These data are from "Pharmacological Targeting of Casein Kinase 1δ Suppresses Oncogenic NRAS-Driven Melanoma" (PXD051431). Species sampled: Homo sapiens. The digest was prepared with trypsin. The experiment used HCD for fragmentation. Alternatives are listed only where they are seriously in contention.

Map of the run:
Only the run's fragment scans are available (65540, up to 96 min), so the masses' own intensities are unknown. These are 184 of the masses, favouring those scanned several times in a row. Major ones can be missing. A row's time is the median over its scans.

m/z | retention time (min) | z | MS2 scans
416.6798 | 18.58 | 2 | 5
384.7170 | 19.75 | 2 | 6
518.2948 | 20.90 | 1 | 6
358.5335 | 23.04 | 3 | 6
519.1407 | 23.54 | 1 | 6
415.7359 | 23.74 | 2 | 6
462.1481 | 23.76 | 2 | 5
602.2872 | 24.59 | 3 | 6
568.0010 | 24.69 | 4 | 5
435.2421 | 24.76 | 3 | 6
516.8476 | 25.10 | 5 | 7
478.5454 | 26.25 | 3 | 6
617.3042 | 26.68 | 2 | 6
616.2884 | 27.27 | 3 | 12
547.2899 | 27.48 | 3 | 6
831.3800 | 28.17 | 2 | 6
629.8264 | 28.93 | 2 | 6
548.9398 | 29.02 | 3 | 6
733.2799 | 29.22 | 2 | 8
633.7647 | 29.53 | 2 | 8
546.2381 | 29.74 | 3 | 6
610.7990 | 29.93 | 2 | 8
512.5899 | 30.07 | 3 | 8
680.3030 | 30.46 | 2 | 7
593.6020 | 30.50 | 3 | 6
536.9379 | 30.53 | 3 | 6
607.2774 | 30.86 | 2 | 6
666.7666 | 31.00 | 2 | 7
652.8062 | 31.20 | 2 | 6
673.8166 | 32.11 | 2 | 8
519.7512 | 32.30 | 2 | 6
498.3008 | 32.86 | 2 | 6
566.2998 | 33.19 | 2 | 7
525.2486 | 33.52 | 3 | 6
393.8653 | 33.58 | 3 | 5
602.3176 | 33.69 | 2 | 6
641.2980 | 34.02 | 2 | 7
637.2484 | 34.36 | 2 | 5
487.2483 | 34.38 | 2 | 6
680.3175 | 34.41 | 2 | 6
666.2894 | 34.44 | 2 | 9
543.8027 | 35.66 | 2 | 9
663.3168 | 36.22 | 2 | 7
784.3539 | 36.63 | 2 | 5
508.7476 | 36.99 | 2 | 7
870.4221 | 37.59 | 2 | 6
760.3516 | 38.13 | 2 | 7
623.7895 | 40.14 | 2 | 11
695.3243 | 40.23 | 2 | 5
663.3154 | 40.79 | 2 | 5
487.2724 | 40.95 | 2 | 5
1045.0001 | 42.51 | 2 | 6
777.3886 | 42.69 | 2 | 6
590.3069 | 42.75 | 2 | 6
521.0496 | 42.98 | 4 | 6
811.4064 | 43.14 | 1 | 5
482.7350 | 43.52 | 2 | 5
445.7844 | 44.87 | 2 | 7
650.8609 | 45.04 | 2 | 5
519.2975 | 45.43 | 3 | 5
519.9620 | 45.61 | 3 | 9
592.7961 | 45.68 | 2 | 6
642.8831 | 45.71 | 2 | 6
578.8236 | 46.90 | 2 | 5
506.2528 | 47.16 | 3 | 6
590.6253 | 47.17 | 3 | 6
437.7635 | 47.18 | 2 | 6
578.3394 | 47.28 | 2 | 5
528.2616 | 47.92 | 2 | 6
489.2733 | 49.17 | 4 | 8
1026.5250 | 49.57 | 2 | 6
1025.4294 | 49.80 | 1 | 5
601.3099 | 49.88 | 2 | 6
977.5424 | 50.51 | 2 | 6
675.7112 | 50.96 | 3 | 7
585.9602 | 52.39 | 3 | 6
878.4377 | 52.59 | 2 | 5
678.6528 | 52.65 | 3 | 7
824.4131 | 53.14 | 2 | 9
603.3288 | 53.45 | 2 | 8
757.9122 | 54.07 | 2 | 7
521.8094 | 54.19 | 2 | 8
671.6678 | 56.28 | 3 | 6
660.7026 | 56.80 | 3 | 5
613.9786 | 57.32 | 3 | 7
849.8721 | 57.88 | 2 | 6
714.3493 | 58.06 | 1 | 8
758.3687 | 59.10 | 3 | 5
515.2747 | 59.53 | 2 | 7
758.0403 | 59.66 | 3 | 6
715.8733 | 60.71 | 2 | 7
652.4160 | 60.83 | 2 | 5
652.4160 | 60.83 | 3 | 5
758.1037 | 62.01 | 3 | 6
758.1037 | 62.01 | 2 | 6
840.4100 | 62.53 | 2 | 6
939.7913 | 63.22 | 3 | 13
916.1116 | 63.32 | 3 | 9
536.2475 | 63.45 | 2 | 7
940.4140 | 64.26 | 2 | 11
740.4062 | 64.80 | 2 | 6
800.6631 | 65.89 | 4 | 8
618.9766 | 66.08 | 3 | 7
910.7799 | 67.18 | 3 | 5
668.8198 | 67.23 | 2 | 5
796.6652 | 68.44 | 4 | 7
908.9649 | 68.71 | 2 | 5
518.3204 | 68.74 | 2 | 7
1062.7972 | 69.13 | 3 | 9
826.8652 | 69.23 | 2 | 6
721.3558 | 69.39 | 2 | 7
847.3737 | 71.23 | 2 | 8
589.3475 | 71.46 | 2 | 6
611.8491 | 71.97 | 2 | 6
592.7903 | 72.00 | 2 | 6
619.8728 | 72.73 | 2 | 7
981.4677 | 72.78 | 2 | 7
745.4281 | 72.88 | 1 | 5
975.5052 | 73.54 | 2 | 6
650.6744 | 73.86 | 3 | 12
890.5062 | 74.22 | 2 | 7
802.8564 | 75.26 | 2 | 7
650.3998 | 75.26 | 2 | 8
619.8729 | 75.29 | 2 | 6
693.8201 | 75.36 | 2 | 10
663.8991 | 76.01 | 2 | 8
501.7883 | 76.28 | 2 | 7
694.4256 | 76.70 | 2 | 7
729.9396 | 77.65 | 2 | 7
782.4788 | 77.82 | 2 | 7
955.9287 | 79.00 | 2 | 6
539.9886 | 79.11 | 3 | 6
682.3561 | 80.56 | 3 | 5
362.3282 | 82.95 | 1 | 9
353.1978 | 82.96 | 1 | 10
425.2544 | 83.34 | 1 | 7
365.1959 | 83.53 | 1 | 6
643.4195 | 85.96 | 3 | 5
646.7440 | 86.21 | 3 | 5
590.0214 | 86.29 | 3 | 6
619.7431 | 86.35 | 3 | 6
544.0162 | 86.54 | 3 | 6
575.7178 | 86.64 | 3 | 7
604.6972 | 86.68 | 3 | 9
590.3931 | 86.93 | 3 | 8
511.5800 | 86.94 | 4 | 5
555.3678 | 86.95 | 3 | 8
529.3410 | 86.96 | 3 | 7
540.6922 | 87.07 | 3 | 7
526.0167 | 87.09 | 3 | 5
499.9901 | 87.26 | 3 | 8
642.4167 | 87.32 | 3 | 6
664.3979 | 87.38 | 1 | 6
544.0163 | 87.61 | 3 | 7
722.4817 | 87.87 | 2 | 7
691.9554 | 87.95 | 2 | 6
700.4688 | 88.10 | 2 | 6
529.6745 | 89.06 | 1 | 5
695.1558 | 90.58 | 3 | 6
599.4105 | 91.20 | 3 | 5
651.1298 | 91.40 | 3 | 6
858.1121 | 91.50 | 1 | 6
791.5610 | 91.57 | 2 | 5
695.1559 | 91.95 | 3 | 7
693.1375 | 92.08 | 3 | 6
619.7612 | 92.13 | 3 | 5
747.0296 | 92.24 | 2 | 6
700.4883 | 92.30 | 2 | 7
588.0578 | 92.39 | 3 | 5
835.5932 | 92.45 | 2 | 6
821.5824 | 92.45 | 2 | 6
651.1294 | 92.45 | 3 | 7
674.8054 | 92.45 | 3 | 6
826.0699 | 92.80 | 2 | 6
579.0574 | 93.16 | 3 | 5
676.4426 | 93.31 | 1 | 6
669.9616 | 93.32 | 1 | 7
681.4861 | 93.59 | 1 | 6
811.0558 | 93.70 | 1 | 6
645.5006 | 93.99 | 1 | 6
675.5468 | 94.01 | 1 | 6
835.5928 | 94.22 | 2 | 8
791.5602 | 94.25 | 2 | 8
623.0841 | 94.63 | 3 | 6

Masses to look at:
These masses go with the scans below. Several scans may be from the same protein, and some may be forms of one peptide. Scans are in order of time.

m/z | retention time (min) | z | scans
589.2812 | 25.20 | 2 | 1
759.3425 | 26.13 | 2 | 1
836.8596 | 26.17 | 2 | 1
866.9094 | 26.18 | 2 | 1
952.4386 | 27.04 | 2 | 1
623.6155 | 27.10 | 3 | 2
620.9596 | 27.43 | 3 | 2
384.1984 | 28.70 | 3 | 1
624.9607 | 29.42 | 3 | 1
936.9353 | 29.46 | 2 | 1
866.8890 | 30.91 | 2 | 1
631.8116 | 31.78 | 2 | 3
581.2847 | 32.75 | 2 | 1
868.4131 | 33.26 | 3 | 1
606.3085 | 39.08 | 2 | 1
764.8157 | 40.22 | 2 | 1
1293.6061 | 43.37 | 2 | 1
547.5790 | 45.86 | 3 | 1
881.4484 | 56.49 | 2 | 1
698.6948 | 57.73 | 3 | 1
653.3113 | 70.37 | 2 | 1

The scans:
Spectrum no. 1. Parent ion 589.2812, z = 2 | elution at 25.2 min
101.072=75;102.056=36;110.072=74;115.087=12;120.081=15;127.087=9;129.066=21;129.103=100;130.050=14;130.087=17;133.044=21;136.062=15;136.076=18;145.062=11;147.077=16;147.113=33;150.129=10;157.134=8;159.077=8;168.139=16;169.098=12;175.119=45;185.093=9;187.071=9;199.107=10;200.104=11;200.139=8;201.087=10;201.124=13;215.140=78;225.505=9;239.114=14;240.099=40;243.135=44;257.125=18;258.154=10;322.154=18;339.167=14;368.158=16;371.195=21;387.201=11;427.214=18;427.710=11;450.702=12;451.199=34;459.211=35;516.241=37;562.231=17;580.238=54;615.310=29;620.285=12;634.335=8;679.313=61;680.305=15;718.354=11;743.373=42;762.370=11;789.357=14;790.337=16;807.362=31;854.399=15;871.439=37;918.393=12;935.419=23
Top hit: LEQQVEEM(+15.99)R, confident, 99%
Fragment annotation: {"imm Q": 101.072, "imm E": 102.056, "y1": 175.119, "a2": 215.140, "b2": 243.135, "y2": 322.154, "b3": 371.195, "y3-CH4SO": 387.201, "y3": 451.199, "y7-H2O 2+": 459.211, "y4-CH4SO": 516.241, "y4-H2O": 562.231, "y4": 580.238, "y5-CH4SO": 615.310, "y5": 679.313, "y6-CH4SO": 743.373, "y6-H2O": 789.357, "y6-NH3": 790.337, "y6": 807.362, "y7-NH3": 918.393, "y7": 935.419}

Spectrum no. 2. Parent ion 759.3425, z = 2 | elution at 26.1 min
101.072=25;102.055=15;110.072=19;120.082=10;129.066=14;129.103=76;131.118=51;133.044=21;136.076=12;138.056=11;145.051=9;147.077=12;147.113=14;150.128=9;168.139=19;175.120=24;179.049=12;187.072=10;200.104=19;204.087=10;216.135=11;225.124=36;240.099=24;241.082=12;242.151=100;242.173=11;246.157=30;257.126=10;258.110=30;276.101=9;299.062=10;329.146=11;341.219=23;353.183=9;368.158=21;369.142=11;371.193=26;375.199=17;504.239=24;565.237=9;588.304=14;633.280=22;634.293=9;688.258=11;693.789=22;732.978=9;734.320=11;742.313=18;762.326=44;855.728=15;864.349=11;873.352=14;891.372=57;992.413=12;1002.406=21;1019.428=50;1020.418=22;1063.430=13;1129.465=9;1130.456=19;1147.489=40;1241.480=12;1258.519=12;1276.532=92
Top hit: LQEQQEEEEEAR, confident, 99%
Fragment annotation: {"imm Q": 101.072, "imm E": 102.055, "y1": 175.120, "b2-NH3": 225.124, "internal QE-H2O": 240.099, "b2": 242.151, "y2": 246.157, "internal QQ": 257.126, "internal QE": 258.110, "b3-H2O": 353.183, "b3": 371.193, "y3": 375.199, "y4": 504.239, "y9-H2O 2+": 565.237, "y5": 633.280, "y11-H2O 2+": 693.789, "y6": 762.326, "y7-H2O": 873.352, "y7": 891.372, "y8-NH3": 1002.406, "y8": 1019.428, "y9-H2O": 1129.465, "y9-NH3": 1130.456, "y9": 1147.489, "y10-H2O": 1258.519, "y10": 1276.532}

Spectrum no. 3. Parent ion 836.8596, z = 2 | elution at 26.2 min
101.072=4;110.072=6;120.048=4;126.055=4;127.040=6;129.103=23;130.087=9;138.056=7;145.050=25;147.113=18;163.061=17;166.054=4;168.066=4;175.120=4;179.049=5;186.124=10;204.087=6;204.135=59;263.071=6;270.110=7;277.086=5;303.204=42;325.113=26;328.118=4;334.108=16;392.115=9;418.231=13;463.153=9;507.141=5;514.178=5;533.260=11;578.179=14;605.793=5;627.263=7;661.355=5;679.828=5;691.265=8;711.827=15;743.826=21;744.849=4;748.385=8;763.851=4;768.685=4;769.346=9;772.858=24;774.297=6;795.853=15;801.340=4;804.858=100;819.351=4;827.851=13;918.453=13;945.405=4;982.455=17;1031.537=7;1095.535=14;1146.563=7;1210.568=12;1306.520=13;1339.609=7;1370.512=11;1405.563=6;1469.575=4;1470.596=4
Top hit: ADM(+15.99)EDLM(+15.99)SSKDDVGK, confident, 99%
Fragment annotation: {"y1-H2O": 129.103, "y1-NH3": 130.087, "y1": 147.113, "y2-H2O": 186.124, "y2": 204.135, "internal DM(+15.99)": 263.071, "b3-CH4SO": 270.110, "internal M(+15.99)E": 277.086, "y3": 303.204, "b3": 334.108, "internal DM(+15.99)E": 392.115, "y4": 418.231, "b4": 463.153, "internal DM(+15.99)ED": 507.141, "b5-CH4SO": 514.178, "y5": 533.260, "b5": 578.179, "y11 2+": 605.793, "b6-CH4SO": 627.263, "y6": 661.355, "b6": 691.265, "y13-CH4SO 2+": 711.827, "y13 2+": 743.826, "y7": 748.385, "y14-CH4SO 2+": 769.346, "b7-CH4SO": 774.297, "y14 2+": 801.340, "parent-CH4SO 2+": 804.858, "parent-H2O 2+": 827.851, "y9-CH4SO": 918.453, "y9": 982.455, "y10-CH4SO": 1031.537, "y10": 1095.535, "y11-CH4SO": 1146.563, "y11": 1210.568, "b12-CH4SO": 1306.520, "y12": 1339.609, "b12": 1370.512, "b13": 1469.575}

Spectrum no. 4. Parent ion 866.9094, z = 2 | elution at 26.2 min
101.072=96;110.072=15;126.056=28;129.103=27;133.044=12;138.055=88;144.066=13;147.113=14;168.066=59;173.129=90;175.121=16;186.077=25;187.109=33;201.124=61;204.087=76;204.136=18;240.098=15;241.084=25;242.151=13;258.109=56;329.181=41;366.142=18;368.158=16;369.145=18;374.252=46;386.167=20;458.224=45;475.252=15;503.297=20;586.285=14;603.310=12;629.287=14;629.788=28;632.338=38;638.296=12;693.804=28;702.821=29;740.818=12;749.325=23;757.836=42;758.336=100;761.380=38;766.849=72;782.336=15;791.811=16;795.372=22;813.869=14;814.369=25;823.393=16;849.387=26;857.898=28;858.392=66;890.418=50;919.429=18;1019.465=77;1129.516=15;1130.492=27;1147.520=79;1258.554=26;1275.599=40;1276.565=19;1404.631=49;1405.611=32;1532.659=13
Top hit: SLQEQQEEEEEARK, confident, 99%
Fragment annotation: {"imm Q": 101.072, "y1-H2O": 129.103, "y1": 147.113, "a2": 173.129, "b2": 201.124, "internal QE-H2O": 240.098, "internal LQ": 242.151, "internal QE": 258.109, "b3": 329.181, "internal QEQ-H2O": 368.158, "y3": 374.252, "internal QEQ": 386.167, "b4": 458.224, "y4": 503.297, "b5": 586.285, "y10-H2O 2+": 629.287, "y10-NH3 2+": 629.788, "y5": 632.338, "y10 2+": 638.296, "y11-H2O 2+": 693.804, "y11 2+": 702.821, "y12-H2O 2+": 757.836, "y12-NH3 2+": 758.336, "y6": 761.380, "y12 2+": 766.849, "y13-H2O 2+": 814.369, "y13 2+": 823.393, "parent-H2O 2+": 857.898, "parent-NH3 2+": 858.392, "y7": 890.418, "y8": 1019.465, "y9-H2O": 1129.516, "y9-NH3": 1130.492, "y9": 1147.520, "y10-NH3": 1258.554, "y10": 1275.599, "y11": 1404.631, "y12": 1532.659}

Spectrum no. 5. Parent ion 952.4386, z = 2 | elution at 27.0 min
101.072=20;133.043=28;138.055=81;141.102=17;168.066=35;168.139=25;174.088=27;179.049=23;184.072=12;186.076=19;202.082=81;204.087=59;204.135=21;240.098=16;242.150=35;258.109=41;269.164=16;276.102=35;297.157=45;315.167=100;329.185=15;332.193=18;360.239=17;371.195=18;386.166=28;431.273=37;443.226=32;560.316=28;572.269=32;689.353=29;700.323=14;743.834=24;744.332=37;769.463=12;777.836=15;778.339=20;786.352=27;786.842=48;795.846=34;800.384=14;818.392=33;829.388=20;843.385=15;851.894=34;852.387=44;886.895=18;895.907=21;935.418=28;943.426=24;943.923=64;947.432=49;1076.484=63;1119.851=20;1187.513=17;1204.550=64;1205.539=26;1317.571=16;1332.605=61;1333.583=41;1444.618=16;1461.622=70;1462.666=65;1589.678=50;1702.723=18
Top hit: no peptide assigned

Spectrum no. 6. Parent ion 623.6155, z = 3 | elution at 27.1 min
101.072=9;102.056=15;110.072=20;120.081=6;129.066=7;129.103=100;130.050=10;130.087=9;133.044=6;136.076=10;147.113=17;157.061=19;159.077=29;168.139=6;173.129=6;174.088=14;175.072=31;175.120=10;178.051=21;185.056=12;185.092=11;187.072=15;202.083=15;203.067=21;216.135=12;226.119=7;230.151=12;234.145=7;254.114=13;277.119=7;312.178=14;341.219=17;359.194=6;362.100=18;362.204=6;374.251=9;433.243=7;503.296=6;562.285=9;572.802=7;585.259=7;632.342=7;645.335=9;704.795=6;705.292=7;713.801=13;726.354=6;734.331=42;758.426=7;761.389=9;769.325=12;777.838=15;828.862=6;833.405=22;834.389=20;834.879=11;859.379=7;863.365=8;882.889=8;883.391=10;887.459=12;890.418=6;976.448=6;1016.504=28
Against scan 4, the neutral mass is about 136.02 Da heavier. Recurring here: scan 4's y1, y3, y4, y5, y6 and y7.
Top hit: NSLQEQQEEEEEARK, carrying a sodium ion in place of a proton (+21.982 Da) at an undetermined site, fairly confident, 90%
Fragment annotation: {"imm Q": 101.072, "imm E": 102.056, "y1-H2O": 129.103, "y1-NH3": 130.087, "y1": 147.113, "a2": 174.088, "b2-NH3": 185.056, "b2": 202.083, "y3": 374.251, "y4": 503.296, "y9 2+": 585.259, "y5": 632.342, "y11-H2O 2+": 704.795, "y11-NH3 2+": 705.292, "y11 2+": 713.801, "y6": 761.389, "y12-NH3 2+": 769.325, "y12 2+": 777.838, "y13 2+": 834.389, "y7": 890.418}

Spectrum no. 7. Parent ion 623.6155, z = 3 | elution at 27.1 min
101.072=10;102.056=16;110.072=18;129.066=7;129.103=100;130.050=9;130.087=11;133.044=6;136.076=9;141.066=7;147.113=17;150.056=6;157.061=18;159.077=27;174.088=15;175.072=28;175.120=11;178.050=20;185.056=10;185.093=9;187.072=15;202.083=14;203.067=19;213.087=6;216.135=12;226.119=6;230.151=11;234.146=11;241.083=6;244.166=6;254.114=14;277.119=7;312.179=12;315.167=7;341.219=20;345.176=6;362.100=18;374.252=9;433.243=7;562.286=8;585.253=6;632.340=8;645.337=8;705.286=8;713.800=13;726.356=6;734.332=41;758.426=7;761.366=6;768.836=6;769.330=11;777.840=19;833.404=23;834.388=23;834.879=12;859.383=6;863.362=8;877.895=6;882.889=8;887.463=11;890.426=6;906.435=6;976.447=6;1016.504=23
Same precursor as scan 6 and at about the same time. A modification may sit on another residue here, which would move the fragments between the two sites. Shared peaks include that scan's b2, y1, y3, y5, y7, y11 2+, y12 2+ and y13 2+.
Top hit: NSLQEQQEEEEEARK, carrying a sodium ion in place of a proton (+21.982 Da) at an undetermined site, fairly confident, 90%
Fragment annotation: {"imm Q": 101.072, "imm E": 102.056, "y1-H2O": 129.103, "y1-NH3": 130.087, "y1": 147.113, "a2": 174.088, "b2-NH3": 185.056, "b2": 202.083, "b3": 315.167, "y3": 374.252, "y5": 632.340, "b6-NH3": 705.286, "y11 2+": 713.800, "y12-H2O 2+": 768.836, "y12-NH3 2+": 769.330, "y12 2+": 777.840, "y13 2+": 834.388, "y14 2+": 877.895, "y7": 890.426}

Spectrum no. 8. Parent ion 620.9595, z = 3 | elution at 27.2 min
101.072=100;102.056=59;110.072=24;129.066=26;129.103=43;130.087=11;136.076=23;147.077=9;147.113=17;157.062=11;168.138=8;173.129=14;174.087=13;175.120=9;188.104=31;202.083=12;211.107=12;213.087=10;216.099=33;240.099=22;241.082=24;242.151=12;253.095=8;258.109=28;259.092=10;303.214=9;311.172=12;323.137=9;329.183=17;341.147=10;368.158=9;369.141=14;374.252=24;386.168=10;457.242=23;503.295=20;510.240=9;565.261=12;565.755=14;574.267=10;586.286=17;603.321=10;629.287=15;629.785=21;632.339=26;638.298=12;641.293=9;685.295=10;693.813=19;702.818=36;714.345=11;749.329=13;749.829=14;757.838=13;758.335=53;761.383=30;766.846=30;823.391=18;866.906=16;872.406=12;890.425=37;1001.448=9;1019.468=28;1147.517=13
Top hit: no confident match

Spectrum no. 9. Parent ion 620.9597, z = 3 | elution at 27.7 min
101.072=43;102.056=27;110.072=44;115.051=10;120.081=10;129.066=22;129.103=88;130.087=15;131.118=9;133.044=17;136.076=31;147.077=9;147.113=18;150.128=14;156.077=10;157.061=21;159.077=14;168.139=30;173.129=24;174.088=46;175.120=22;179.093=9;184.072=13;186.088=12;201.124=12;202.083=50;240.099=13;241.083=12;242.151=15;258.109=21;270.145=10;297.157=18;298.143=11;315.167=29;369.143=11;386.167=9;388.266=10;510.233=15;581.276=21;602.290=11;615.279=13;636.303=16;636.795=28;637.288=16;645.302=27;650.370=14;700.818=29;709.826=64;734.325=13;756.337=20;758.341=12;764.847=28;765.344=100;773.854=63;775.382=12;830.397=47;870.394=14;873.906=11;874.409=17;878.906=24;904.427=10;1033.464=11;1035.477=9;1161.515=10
Against scan 6, the neutral mass is about 7.97 Da lighter. Shared peaks include scan 6's b2 and y1. Shifted by that mass, divided by the ion's charge: scan 6's y9 2+ to 581.276, y11 2+ to 709.826, y12 2+ to 773.854, y13 2+ to 830.397.
Top hit: NSLQEQQEEEEEAR(+14.02)K, leaning, 80%
Fragment annotation: {"imm Q": 101.072, "imm E": 102.056, "y1-H2O": 129.103, "y1-NH3": 130.087, "y1": 147.113, "internal SL-CO": 173.129, "a2": 174.088, "b2-H2O": 184.072, "internal SL": 201.124, "b2": 202.083, "internal QE-H2O": 240.099, "internal LQ": 242.151, "internal QE": 258.109, "b3-H2O": 297.157, "b3-NH3": 298.143, "b3": 315.167, "internal QEQ": 386.167, "y3": 388.266, "y9 2+": 581.276, "parent-NH3 3+": 615.279, "y10-H2O 2+": 636.303, "y10-NH3 2+": 636.795, "y10 2+": 645.302, "y11-H2O 2+": 700.818, "y11 2+": 709.826, "y12-H2O 2+": 764.847, "y12-NH3 2+": 765.344, "y12 2+": 773.854, "y6": 775.382, "y13 2+": 830.397, "y14 2+": 873.906, "y14 2+ 13C": 874.409, "y7": 904.427, "y8": 1033.464}

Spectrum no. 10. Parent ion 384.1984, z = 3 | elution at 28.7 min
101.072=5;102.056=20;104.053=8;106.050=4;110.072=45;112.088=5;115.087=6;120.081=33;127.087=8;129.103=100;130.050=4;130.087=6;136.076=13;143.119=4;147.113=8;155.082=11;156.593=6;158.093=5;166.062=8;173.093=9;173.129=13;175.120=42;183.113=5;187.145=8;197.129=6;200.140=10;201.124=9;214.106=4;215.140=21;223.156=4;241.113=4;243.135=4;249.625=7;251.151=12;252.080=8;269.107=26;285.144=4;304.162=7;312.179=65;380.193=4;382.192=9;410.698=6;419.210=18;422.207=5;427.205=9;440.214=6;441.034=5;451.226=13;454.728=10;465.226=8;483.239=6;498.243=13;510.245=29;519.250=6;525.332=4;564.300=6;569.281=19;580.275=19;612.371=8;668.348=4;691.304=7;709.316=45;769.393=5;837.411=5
Top hit: LEAKEEFER, confident, 99%
Fragment annotation: {"imm E": 102.056, "imm R-NH3": 112.088, "imm F": 120.081, "y1-NH3": 158.093, "y1": 175.120, "a2": 215.140, "b2": 243.135, "y2": 304.162, "y6-NH3 2+": 410.698, "y6 2+": 419.210, "y3": 451.226, "y7 2+": 454.728, "y8-H2O 2+": 510.245, "y8 2+": 519.250, "y4": 580.275, "y5-H2O": 691.304, "y5": 709.316, "y6": 837.411}

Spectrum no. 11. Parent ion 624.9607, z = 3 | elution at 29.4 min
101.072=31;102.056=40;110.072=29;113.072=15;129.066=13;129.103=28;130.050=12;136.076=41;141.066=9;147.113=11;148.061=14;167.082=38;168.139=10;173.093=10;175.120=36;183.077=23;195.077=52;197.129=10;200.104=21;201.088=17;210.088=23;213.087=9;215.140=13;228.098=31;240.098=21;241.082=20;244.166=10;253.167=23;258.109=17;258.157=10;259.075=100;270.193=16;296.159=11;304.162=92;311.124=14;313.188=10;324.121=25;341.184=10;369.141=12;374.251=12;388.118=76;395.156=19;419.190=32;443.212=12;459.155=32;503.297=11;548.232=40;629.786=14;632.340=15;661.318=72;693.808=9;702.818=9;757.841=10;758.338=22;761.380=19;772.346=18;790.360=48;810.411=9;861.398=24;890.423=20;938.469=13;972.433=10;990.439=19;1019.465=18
Compared with scan 6, this peptide measures about 4.04 Da heavier. The peaks in common include scan 6's y1, y3, y4, y5, y6 and y7.
Top hit: (+26.02)-NSLQEQQEEEEEARK, fairly confident, 85%
Fragment annotation: {"imm Q": 101.072, "imm E": 102.056, "a1": 113.072, "y1-H2O": 129.103, "b1": 141.066, "y1": 147.113, "a2": 200.104, "b2-H2O": 210.088, "b2": 228.098, "a3": 313.188, "b3": 341.184, "y3": 374.251, "y4": 503.297, "y10-NH3 2+": 629.786, "y5": 632.340, "y11-H2O 2+": 693.808, "y11 2+": 702.818, "y12-H2O 2+": 757.841, "y12-NH3 2+": 758.338, "y6": 761.380, "y7": 890.423, "y8": 1019.465}

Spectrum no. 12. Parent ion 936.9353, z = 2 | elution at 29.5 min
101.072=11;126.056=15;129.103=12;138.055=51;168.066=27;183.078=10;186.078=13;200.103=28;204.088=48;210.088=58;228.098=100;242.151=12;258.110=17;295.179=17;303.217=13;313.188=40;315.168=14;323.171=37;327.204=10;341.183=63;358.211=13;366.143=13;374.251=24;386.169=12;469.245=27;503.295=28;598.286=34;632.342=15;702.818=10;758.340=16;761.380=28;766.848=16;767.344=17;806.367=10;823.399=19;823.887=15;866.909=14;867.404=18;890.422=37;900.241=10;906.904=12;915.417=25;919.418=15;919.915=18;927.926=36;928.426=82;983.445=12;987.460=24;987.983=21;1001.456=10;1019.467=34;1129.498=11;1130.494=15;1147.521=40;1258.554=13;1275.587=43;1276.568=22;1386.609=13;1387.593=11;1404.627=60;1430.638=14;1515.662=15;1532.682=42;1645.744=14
The same neutral mass as scan 11, at another charge and at about the same time. Shared peaks include that scan's b3, y3, y4, y5, y6, y7, y8 and y11 2+.
Top hit: (+26.02)-NSLQEQQEEEEEARK, fairly confident, 90%
Fragment annotation: {"imm Q": 101.072, "y1-H2O": 129.103, "a2": 200.103, "b2-H2O": 210.088, "b2": 228.098, "internal LQ": 242.151, "internal QE": 258.110, "y2": 303.217, "a3": 313.188, "b3-H2O": 323.171, "b3": 341.183, "y3": 374.251, "internal QEQ": 386.169, "b4": 469.245, "y4": 503.295, "b5": 598.286, "y5": 632.342, "y11 2+": 702.818, "y12-NH3 2+": 758.340, "y6": 761.380, "y12 2+": 766.848, "y12 2+ 13C": 767.344, "y14 2+": 866.909, "y14 2+ 13C": 867.404, "y7": 890.422, "parent-H2O 2+": 927.926, "parent-NH3 2+": 928.426, "b8": 983.445, "y8-H2O": 1001.456, "y8": 1019.467, "y9-NH3": 1130.494, "y9": 1147.521, "y10-NH3": 1258.554, "y10": 1275.587, "y11-H2O": 1386.609, "y11-NH3": 1387.593, "y11": 1404.627, "y12-NH3": 1515.662, "y12": 1532.682}

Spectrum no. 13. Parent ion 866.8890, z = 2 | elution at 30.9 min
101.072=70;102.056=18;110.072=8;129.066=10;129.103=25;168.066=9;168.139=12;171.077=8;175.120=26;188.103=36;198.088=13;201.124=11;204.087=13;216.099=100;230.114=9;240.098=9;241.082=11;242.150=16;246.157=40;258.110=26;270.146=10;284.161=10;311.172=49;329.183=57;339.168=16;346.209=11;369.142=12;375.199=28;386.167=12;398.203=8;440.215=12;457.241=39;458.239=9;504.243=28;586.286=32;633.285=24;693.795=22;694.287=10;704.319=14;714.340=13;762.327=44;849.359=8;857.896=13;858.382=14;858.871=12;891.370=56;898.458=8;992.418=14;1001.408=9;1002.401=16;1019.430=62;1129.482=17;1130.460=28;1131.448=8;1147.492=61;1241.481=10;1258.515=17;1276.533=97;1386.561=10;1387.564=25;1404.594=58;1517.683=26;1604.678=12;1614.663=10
Top hit: no reliable match

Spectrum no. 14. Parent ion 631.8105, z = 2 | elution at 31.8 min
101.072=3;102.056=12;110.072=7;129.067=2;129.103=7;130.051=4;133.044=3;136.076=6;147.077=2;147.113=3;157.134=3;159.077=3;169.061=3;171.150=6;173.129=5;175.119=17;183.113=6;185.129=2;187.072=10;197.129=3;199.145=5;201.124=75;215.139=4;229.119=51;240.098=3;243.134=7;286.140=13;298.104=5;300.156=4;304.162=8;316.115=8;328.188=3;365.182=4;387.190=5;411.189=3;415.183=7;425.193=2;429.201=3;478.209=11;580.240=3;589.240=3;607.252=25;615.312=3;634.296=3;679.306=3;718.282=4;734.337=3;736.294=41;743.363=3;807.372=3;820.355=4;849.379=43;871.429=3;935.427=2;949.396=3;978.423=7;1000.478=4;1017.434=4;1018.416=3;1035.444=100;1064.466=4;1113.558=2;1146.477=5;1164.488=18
Top hit: unassigned

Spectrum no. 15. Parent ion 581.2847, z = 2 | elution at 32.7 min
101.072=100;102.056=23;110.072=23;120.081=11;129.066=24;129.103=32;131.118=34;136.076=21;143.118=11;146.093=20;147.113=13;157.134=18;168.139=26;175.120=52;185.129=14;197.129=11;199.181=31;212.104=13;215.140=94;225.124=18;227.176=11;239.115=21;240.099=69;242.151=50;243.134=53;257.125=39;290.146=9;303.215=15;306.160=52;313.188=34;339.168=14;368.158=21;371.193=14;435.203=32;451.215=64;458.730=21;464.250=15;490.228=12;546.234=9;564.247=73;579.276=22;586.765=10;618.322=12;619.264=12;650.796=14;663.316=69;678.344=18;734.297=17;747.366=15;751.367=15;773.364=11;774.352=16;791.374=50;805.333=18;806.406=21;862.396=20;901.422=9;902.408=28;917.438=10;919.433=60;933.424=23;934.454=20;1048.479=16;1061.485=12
Relative to scan 1, the neutral mass is about 15.99 Da lighter. Shared peaks include that scan's b2, b3 and y1. Shifted by that mass: scan 1's y2 to 306.160, y3 to 435.203, y4 to 564.247, y5 to 663.316, y6 to 791.374.
Top hit: LEQQVEEMR, confident, 99%
Fragment annotation: {"imm Q": 101.072, "imm E": 102.056, "y1": 175.120, "a2": 215.140, "b2-H2O": 225.124, "b2": 243.134, "internal QQ": 257.125, "y2": 306.160, "b3": 371.193, "y3": 435.203, "y7-H2O 2+": 451.215, "y4-H2O": 546.234, "y4": 564.247, "y5": 663.316, "y6-H2O": 773.364, "y6-NH3": 774.352, "y6": 791.374, "y7-H2O": 901.422, "y7-NH3": 902.408, "y7": 919.433, "y8": 1048.479}

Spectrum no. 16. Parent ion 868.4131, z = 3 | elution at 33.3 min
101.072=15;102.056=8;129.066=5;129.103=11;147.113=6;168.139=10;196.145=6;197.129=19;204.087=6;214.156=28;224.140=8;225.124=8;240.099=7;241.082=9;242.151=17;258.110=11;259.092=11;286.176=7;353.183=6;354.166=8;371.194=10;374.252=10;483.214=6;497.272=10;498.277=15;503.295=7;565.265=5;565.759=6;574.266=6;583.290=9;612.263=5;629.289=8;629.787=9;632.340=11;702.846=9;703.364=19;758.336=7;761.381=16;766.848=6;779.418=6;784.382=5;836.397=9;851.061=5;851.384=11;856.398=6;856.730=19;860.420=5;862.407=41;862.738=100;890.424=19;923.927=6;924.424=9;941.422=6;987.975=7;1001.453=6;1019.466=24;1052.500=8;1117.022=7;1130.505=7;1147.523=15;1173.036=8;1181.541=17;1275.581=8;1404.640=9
Relative to scan 4, this peptide measures about 870.41 Da heavier. Recurring here: that scan's y5, y6, y7, y8, y9, y10, y11 and y12 2+.
Top hit: QLEEEKNSLQEQQEEEEEARK, confident, 99%
Fragment annotation: {"a1": 101.072, "imm E": 102.056, "y1-H2O": 129.103, "y1": 147.113, "a2": 214.156, "b2-H2O": 224.140, "b2-NH3": 225.124, "internal QE-H2O": 240.099, "internal EE-H2O": 241.082, "b2": 242.151, "internal QE": 258.110, "internal EE": 259.092, "b3-H2O": 353.183, "b3-NH3": 354.166, "b3": 371.194, "y3": 374.252, "b4-NH3": 483.214, "y4": 503.295, "y9-H2O 2+": 565.265, "y9-NH3 2+": 565.759, "y9 2+": 574.266, "y10-NH3 2+": 629.787, "y5": 632.340, "y12-NH3 2+": 758.336, "y6": 761.381, "y12 2+": 766.848, "parent-H2O 3+": 862.407, "parent-NH3 3+": 862.738, "y7": 890.424, "y15 2+": 923.927, "y15 2+ 13C": 924.424, "b8-NH3": 941.422, "y16 2+": 987.975, "y8-H2O": 1001.453, "y8": 1019.466, "y17 2+": 1052.500, "y18 2+": 1117.022, "y9-NH3": 1130.505, "y9": 1147.523, "y19-NH3 2+": 1173.036, "y19 2+": 1181.541, "y10": 1275.581, "y11": 1404.640}

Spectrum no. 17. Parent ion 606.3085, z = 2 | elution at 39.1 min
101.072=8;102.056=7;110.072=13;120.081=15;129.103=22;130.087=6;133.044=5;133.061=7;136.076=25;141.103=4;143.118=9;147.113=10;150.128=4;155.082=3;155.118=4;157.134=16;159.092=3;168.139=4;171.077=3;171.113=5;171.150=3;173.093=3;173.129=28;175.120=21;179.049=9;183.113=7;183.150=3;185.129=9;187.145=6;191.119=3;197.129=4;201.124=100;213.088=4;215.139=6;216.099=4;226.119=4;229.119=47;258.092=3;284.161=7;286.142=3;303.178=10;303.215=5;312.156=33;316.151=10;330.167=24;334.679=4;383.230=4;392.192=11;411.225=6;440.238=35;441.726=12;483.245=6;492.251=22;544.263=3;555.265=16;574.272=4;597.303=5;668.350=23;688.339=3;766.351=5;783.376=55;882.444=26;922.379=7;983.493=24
Top hit: DLTVDLDHQR, confident, 99%
Fragment annotation: {"imm Q": 101.072, "imm H": 110.072, "y1": 175.120, "internal LT-CO": 187.145, "internal LT-H2O": 197.129, "a2": 201.124, "internal LT": 215.139, "b2": 229.119, "y2": 303.178, "b3-H2O": 312.156, "internal TVD": 316.151, "b3": 330.167, "y5 2+": 334.679, "y6 2+": 392.192, "b4-H2O": 411.225, "y3": 440.238, "y7 2+": 441.726, "y8-H2O 2+": 483.245, "y8 2+": 492.251, "b5": 544.263, "y4": 555.265, "parent-H2O 2+": 597.303, "y5": 668.350, "y6-NH3": 766.351, "y6": 783.376, "y7": 882.444, "y8": 983.493}

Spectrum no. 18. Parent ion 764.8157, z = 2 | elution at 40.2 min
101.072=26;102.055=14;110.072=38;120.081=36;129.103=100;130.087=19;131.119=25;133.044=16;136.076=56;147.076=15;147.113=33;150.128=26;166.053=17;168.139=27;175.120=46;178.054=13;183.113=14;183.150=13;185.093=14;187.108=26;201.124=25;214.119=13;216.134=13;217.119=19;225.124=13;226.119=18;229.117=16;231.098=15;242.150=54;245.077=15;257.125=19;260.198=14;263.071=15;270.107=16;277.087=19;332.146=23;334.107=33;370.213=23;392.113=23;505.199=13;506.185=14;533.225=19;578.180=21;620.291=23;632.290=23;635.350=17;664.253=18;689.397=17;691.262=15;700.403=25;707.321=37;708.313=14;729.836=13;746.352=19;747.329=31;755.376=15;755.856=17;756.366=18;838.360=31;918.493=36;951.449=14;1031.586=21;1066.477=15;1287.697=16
Compared with scan 3, the neutral mass is about 144.09 Da lighter. Shared peaks include that scan's b3, b5 and b6. Shifted by that mass: that scan's y9 to 838.360 (y8 here), y10 to 951.449 (y9 here), y11 to 1066.477 (y10 here).
Top hit: ADM(+15.99)EDLMSSKDDVG, fairly confident, 90%
Fragment annotation: {"imm E": 102.055, "b3-CH4SO": 270.107, "b3": 334.107, "b5": 578.180, "y6": 620.291, "b6": 691.262, "y7": 707.321, "y8": 838.360, "y9": 951.449, "y10": 1066.477}

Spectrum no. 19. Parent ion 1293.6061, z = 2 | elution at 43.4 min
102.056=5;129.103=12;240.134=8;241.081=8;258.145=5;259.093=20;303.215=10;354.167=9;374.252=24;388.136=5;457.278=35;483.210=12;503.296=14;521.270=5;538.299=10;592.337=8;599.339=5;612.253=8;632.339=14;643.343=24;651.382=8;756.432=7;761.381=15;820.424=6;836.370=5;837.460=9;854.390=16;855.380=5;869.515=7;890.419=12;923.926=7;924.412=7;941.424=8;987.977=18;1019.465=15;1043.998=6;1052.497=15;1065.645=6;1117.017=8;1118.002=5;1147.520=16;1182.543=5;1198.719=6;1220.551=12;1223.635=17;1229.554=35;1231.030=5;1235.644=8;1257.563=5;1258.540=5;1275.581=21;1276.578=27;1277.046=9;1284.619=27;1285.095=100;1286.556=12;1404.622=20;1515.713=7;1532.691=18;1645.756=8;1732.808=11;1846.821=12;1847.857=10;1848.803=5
Against scan 16, this peptide measures about 17.02 Da lighter. Recurring here: scan 16's y8, y9, y10, y11, y15 2+, y16 2+, y17 2+ and y18 2+. Shifted by that mass: scan 16's b3 to 354.167.
Top hit: (-17.03)-QLEEEKNSLQEQQEEEEEARK, confident, 99%
Fragment annotation: {"imm E": 102.056, "y1-H2O": 129.103, "internal EK-H2O": 240.134, "internal EE-H2O": 241.081, "internal EK": 258.145, "internal EE": 259.093, "y2": 303.215, "b3": 354.167, "y3": 374.252, "internal EEE": 388.136, "b4": 483.210, "y4": 503.296, "b5": 612.253, "y5": 632.339, "y6": 761.381, "b7-H2O": 836.370, "b7": 854.390, "y7": 890.419, "y15 2+": 923.926, "b8": 941.424, "y16 2+": 987.977, "y8": 1019.465, "y17-NH3 2+": 1043.998, "y17 2+": 1052.497, "y18 2+": 1117.017, "y9": 1147.520, "b20 2+": 1220.551, "y20-NH3 2+": 1229.554, "y10-H2O": 1257.563, "y10-NH3": 1258.540, "y10": 1275.581, "y10 13C": 1276.578, "parent-NH3 2+": 1285.095, "y11": 1404.622, "y12": 1532.691, "y13": 1645.756, "y14": 1732.808, "y15": 1846.821}

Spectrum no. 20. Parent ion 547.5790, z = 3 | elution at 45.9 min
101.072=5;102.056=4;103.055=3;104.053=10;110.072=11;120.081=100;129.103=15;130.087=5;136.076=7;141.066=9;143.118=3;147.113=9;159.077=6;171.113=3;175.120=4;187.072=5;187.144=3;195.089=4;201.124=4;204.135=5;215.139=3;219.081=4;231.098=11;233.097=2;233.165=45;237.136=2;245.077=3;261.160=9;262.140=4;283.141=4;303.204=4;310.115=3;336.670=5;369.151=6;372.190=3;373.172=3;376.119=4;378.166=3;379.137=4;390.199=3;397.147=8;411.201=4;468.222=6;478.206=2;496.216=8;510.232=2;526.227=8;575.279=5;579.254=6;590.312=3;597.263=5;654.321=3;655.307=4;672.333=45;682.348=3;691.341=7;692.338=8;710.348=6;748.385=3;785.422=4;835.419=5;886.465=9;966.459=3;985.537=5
Relative to scan 3, this peptide measures about 31.99 Da lighter. Recurring here: that scan's y1, y2, y3 and y7.
Top hit: ADMEDLMSSKDDVGK, fairly confident, 90%
Fragment annotation: {"imm E": 102.056, "imm M": 104.053, "y1-H2O": 129.103, "y1-NH3": 130.087, "y1": 147.113, "a2": 159.077, "b2": 187.072, "y2": 204.135, "y3": 303.204, "y7": 748.385, "y8": 835.419, "y9": 966.459}

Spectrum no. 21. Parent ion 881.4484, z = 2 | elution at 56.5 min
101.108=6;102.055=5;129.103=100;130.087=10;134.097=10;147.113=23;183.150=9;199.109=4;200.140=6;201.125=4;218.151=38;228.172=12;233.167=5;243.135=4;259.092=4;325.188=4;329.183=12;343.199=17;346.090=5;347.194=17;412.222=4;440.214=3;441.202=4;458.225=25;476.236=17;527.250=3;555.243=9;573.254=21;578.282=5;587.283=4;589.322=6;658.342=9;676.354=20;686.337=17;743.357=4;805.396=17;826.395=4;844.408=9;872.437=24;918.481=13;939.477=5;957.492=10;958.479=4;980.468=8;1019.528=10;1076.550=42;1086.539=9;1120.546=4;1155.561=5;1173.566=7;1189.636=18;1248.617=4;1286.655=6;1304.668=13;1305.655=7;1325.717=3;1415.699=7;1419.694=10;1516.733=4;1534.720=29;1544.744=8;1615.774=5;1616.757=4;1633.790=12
Top hit: KVDDDLGTIESLEEAK, confident, 99%
Fragment annotation: {"a1": 101.108, "imm E": 102.055, "y1-H2O": 129.103, "y1-NH3": 130.087, "y1": 147.113, "y2-H2O": 200.140, "y2-NH3": 201.125, "y2": 218.151, "b2": 228.172, "internal IE": 243.135, "internal EE": 259.092, "b3-H2O": 325.188, "y3-H2O": 329.183, "b3": 343.199, "internal DDD": 346.090, "y3": 347.194, "b4-H2O": 440.214, "b4-NH3": 441.202, "b4": 458.225, "y4": 476.236, "b5-H2O": 555.243, "b5": 573.254, "b11-H2O 2+": 578.282, "b11 2+": 587.283, "y5": 589.322, "y6-H2O": 658.342, "y6": 676.354, "b6": 686.337, "b7": 743.357, "y7": 805.396, "b8-H2O": 826.395, "b8": 844.408, "parent-H2O 2+": 872.437, "y8": 918.481, "b9-H2O": 939.477, "b9": 957.492, "y9": 1019.528, "y10": 1076.550, "b10": 1086.539, "b11-H2O": 1155.561, "b11": 1173.566, "y11": 1189.636, "b12": 1286.655, "y12": 1304.668, "b13": 1415.699, "y13": 1419.694, "a14": 1516.733, "y14": 1534.720, "b14": 1544.744, "b15": 1615.774, "y15-NH3": 1616.757, "y15": 1633.790}

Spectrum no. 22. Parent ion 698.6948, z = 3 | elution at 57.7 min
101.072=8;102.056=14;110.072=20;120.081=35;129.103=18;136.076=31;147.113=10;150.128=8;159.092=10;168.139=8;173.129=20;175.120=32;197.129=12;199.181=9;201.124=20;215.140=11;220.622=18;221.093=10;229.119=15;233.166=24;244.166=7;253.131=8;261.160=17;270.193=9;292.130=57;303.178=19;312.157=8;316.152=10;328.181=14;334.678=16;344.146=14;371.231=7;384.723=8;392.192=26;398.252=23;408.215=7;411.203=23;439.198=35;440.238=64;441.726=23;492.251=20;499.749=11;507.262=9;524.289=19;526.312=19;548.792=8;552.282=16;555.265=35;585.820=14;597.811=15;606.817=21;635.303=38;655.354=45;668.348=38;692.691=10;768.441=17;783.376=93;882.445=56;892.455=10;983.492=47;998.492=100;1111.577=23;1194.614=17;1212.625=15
Relative to scan 17, the neutral mass is about 882.46 Da heavier. The peaks in common include that scan's y5, y5 2+, y6, y6 2+, y7, y7 2+, y8 and y8 2+. Moved by the same mass: that scan's b2 to 1111.577 (b9 here), b3 to 1212.625 (b10 here).
Top hit: RLQQELDDLTVDLDHQR, confident, 99%
Fragment annotation: {"imm Q": 101.072, "imm E": 102.056, "imm H": 110.072, "internal TV-CO": 173.129, "y1": 175.120, "internal LT-H2O": 197.129, "internal TV": 201.124, "internal LT": 215.140, "y3 2+": 220.622, "internal LD": 229.119, "b2": 270.193, "y2": 303.178, "internal TVD": 316.152, "b5 2+": 328.181, "y5 2+": 334.678, "internal LDD": 344.146, "b6 2+": 384.723, "y6 2+": 392.192, "b3": 398.252, "y3": 440.238, "y7 2+": 441.726, "y8 2+": 492.251, "b8 2+": 499.749, "b4": 526.312, "y9 2+": 548.792, "y4": 555.265, "b10-H2O 2+": 597.811, "b10 2+": 606.817, "b5": 655.354, "y5": 668.348, "parent-H2O 3+": 692.691, "b6": 768.441, "y6": 783.376, "y7": 882.445, "y8": 983.492, "b8": 998.492, "b9": 1111.577, "b10-H2O": 1194.614, "b10": 1212.625}

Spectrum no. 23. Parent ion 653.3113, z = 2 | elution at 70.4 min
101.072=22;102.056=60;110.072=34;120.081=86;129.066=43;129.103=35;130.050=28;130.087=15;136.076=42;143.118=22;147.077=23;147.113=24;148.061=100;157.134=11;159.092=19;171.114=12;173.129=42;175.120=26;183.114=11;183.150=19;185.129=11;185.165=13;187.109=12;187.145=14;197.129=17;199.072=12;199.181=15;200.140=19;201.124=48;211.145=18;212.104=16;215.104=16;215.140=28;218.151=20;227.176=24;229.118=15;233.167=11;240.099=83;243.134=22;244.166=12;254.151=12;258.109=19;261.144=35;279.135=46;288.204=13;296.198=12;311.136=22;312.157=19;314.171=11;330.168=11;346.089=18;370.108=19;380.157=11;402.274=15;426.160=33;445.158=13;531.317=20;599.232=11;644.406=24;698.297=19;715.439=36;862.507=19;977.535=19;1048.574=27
Top hit: VDDDLGTIESLE, leaning, 80%
Fragment annotation: {"imm E": 102.056, "y1-H2O": 130.050, "y1": 148.061, "a2": 187.109, "b2": 215.104, "y2-H2O": 243.134, "y2": 261.144, "y3-H2O": 330.168, "b4": 445.158, "b7-H2O": 698.297}

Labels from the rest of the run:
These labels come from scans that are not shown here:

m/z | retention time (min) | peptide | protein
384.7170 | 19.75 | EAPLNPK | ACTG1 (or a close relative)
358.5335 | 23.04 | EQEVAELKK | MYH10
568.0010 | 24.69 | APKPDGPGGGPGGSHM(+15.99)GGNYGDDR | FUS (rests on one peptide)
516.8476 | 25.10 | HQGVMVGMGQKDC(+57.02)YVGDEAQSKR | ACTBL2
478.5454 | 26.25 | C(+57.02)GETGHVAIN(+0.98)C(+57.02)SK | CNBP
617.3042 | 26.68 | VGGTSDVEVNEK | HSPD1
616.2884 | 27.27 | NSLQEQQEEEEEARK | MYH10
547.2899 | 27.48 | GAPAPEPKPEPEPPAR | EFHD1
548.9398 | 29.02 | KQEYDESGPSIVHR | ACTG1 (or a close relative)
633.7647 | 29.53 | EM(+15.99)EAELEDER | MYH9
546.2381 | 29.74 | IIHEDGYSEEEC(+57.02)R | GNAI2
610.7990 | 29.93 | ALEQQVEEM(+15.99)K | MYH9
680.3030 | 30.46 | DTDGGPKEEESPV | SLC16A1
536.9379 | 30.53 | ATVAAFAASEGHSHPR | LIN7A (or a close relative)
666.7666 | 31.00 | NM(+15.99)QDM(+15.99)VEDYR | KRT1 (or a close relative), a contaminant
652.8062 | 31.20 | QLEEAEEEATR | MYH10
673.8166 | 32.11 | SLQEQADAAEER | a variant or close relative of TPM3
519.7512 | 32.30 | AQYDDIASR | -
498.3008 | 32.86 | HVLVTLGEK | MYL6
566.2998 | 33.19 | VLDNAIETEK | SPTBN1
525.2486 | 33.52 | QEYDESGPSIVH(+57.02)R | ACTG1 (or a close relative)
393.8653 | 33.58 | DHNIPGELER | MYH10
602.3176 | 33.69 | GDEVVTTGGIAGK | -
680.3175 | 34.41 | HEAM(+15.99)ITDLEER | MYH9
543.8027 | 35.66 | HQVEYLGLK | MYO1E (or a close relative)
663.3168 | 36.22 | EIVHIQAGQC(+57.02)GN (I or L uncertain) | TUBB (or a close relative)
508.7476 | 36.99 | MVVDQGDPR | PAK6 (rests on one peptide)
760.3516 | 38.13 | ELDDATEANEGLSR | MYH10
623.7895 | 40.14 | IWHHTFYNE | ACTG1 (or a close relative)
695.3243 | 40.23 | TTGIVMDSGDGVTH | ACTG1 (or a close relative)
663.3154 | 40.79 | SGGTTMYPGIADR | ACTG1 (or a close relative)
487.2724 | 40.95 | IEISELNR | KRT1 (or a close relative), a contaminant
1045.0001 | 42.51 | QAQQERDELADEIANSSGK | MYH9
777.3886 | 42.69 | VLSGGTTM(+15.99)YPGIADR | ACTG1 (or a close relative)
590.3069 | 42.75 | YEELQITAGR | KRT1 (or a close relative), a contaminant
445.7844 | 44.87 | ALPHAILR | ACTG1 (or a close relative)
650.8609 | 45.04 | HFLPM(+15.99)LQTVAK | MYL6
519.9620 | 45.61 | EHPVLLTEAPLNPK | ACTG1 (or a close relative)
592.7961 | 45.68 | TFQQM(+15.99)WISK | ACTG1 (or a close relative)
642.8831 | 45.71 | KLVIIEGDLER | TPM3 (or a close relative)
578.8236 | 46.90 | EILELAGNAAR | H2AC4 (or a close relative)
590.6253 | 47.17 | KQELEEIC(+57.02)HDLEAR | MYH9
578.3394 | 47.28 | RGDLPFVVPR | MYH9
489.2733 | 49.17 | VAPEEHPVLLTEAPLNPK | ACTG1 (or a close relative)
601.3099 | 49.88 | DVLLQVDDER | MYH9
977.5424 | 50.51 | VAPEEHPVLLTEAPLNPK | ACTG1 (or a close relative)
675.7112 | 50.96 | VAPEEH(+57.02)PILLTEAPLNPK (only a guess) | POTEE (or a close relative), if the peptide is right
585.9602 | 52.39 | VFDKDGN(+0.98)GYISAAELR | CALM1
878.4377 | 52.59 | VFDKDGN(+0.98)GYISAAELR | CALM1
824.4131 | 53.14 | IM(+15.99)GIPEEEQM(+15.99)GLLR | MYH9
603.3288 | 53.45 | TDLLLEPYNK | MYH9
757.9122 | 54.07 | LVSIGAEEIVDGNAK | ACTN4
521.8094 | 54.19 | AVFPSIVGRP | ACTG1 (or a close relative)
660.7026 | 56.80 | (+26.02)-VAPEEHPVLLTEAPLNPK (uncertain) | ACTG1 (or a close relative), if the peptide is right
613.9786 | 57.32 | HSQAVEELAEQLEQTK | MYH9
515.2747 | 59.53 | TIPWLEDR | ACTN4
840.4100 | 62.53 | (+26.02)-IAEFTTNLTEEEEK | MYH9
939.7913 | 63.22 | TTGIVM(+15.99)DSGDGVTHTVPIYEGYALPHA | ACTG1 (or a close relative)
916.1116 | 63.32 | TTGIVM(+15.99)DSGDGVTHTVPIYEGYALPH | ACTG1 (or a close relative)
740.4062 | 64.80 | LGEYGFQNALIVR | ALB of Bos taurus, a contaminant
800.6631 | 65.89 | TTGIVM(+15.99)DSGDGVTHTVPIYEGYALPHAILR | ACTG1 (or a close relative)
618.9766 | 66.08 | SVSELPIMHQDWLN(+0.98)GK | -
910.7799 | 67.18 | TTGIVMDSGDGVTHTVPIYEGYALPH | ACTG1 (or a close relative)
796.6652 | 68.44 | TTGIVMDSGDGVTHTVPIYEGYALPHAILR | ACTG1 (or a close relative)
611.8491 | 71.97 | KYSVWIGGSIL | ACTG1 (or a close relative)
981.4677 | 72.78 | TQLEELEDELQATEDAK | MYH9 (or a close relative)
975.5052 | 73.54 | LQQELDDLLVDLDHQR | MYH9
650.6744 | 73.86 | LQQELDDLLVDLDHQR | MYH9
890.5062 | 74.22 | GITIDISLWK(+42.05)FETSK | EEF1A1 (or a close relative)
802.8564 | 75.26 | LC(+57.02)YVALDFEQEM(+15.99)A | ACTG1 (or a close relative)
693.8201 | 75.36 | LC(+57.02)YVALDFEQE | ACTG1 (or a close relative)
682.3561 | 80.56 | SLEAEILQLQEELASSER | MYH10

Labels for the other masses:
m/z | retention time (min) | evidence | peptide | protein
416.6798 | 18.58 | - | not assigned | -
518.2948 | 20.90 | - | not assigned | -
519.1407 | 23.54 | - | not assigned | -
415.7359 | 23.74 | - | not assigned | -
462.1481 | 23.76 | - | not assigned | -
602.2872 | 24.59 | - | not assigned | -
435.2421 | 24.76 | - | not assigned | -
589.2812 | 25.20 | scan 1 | LEQQVEEM(+15.99)R | MYH10
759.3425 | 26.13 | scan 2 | LQEQQEEEEEAR | MYH10
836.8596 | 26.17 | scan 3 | ADM(+15.99)EDLM(+15.99)SSKDDVGK | MYH10
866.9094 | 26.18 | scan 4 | SLQEQQEEEEEARK | MYH10
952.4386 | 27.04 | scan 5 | not assigned | -
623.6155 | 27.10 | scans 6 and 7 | NSLQEQQEEEEEARK with a sodium ion in place of a proton (+21.982 Da); the site is not settled | MYH10
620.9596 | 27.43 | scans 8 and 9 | NSLQEQQEEEEEAR(+14.02)K (uncertain) | MYH10, if the peptide is right
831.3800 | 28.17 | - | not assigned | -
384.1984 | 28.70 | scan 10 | LEAKEEFER | MYH10
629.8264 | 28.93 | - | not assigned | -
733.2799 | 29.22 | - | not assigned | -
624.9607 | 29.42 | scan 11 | (+26.02)-NSLQEQQEEEEEARK | MYH10
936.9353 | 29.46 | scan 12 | (+26.02)-NSLQEQQEEEEEARK | MYH10
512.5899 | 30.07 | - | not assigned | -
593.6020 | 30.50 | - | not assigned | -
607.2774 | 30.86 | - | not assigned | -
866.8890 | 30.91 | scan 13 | not assigned | -
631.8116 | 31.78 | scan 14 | not assigned | -
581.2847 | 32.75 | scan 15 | LEQQVEEMR | MYH10
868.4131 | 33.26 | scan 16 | QLEEEKNSLQEQQEEEEEARK | MYH10
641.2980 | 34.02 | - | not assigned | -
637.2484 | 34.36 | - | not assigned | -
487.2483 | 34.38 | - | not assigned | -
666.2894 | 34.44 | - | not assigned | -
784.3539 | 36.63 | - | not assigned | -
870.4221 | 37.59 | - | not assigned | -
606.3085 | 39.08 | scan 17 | DLTVDLDHQR | MYH10
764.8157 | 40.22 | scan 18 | ADM(+15.99)EDLMSSKDDVG | MYH10
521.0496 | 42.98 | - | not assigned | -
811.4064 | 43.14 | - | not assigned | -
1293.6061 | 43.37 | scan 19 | (-17.03)-QLEEEKNSLQEQQEEEEEARK | MYH10
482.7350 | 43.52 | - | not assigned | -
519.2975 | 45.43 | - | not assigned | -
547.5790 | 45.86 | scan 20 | ADMEDLMSSKDDVGK | MYH10
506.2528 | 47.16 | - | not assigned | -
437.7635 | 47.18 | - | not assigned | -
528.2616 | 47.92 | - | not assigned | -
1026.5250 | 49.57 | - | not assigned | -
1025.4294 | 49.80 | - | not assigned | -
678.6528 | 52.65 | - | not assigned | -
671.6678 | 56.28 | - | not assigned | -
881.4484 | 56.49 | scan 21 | KVDDDLGTIESLEEAK | MYH10
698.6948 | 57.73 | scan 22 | RLQQELDDLTVDLDHQR | MYH10
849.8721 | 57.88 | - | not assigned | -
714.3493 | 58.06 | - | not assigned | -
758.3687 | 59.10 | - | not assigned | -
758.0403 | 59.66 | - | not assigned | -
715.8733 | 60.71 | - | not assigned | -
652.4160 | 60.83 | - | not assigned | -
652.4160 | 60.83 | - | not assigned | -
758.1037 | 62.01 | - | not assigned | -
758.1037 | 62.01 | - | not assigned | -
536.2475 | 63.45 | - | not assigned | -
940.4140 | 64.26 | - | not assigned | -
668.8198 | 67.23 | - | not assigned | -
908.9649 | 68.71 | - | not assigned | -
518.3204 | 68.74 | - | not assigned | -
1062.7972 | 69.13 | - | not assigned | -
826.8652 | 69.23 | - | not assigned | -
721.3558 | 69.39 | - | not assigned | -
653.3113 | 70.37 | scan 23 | VDDDLGTIESLE (uncertain) | MYH10, if the peptide is right
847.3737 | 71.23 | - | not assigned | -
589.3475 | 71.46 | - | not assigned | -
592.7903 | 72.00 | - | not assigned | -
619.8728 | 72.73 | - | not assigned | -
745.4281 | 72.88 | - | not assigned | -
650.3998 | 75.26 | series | probably an ethoxylated polymer, in a series with steps of C2H4O | -
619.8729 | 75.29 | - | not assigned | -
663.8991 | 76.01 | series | probably an ethoxylated polymer, in a series with steps of C2H4O | -
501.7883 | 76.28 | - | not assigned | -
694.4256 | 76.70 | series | probably an ethoxylated polymer, in a series with steps of C2H4O | -
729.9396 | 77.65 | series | probably an ethoxylated polymer, in a series with steps of C2H4O | -
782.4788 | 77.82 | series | probably an ethoxylated polymer, in a series with steps of C2H4O | -
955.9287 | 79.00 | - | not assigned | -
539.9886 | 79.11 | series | probably an ethoxylated polymer, in a series with steps of C2H4O | -
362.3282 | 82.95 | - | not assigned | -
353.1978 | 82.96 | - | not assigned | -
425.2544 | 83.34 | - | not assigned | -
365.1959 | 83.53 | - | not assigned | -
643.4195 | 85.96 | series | probably an ethoxylated polymer, in a series with steps of C2H4O | -
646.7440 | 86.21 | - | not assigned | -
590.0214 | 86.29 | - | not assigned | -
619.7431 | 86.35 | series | probably an ethoxylated polymer, in a series with steps of C2H4O | -
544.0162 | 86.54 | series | probably an ethoxylated polymer, in a series with steps of C2H4O | -
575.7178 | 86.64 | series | probably an ethoxylated polymer, in a series with steps of C2H4O | -
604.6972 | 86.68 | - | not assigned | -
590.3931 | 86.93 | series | probably an ethoxylated polymer, in a series with steps of C2H4O | -
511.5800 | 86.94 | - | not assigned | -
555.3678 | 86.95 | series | probably an ethoxylated polymer, in a series with steps of C2H4O | -
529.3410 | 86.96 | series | probably an ethoxylated polymer, in a series with steps of C2H4O | -
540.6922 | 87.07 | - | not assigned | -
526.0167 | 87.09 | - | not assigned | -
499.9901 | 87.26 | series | probably an ethoxylated polymer, in a series with steps of C2H4O | -
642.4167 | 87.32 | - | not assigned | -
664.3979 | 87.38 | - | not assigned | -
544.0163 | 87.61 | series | probably an ethoxylated polymer, in a series with steps of C2H4O | -
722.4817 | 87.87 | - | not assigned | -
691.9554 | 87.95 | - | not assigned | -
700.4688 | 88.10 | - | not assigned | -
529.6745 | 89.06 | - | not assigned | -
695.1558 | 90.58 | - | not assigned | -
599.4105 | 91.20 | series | probably an ethoxylated polymer, in a series with steps of C2H4O | -
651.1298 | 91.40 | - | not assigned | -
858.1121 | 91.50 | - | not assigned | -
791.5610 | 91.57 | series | probably an ethoxylated polymer, in a series with steps of C2H4O | -
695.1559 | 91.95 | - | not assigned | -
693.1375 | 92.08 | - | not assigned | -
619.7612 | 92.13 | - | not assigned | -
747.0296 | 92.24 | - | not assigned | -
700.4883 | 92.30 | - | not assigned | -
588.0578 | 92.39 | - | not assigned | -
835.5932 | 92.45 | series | probably an ethoxylated polymer, in a series with steps of C2H4O | -
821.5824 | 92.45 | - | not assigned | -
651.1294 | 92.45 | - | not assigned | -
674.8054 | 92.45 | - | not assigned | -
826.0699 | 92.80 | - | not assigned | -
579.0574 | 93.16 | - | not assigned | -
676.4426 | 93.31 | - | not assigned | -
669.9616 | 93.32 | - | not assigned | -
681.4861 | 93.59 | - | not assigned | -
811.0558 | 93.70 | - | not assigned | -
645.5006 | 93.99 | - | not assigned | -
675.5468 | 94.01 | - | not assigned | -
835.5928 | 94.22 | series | probably an ethoxylated polymer, in a series with steps of C2H4O | -
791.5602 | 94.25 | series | probably an ethoxylated polymer, in a series with steps of C2H4O | -
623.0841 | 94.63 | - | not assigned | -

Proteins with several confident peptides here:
- Scans 1, 2, 3, 4, 6, 7, 10, 11, 12, 15, 16, 17, 18, 19, 20, 21 and 22: 11 peptides of Myosin-10 (MYH10, P35580). These scans cover residues 1340-1360, 1379-1394, 1424-1440, 1496-1504, 1511-1525 and 1537-1545 of its 1976 residues. Scans 9 and 23 may belong here too.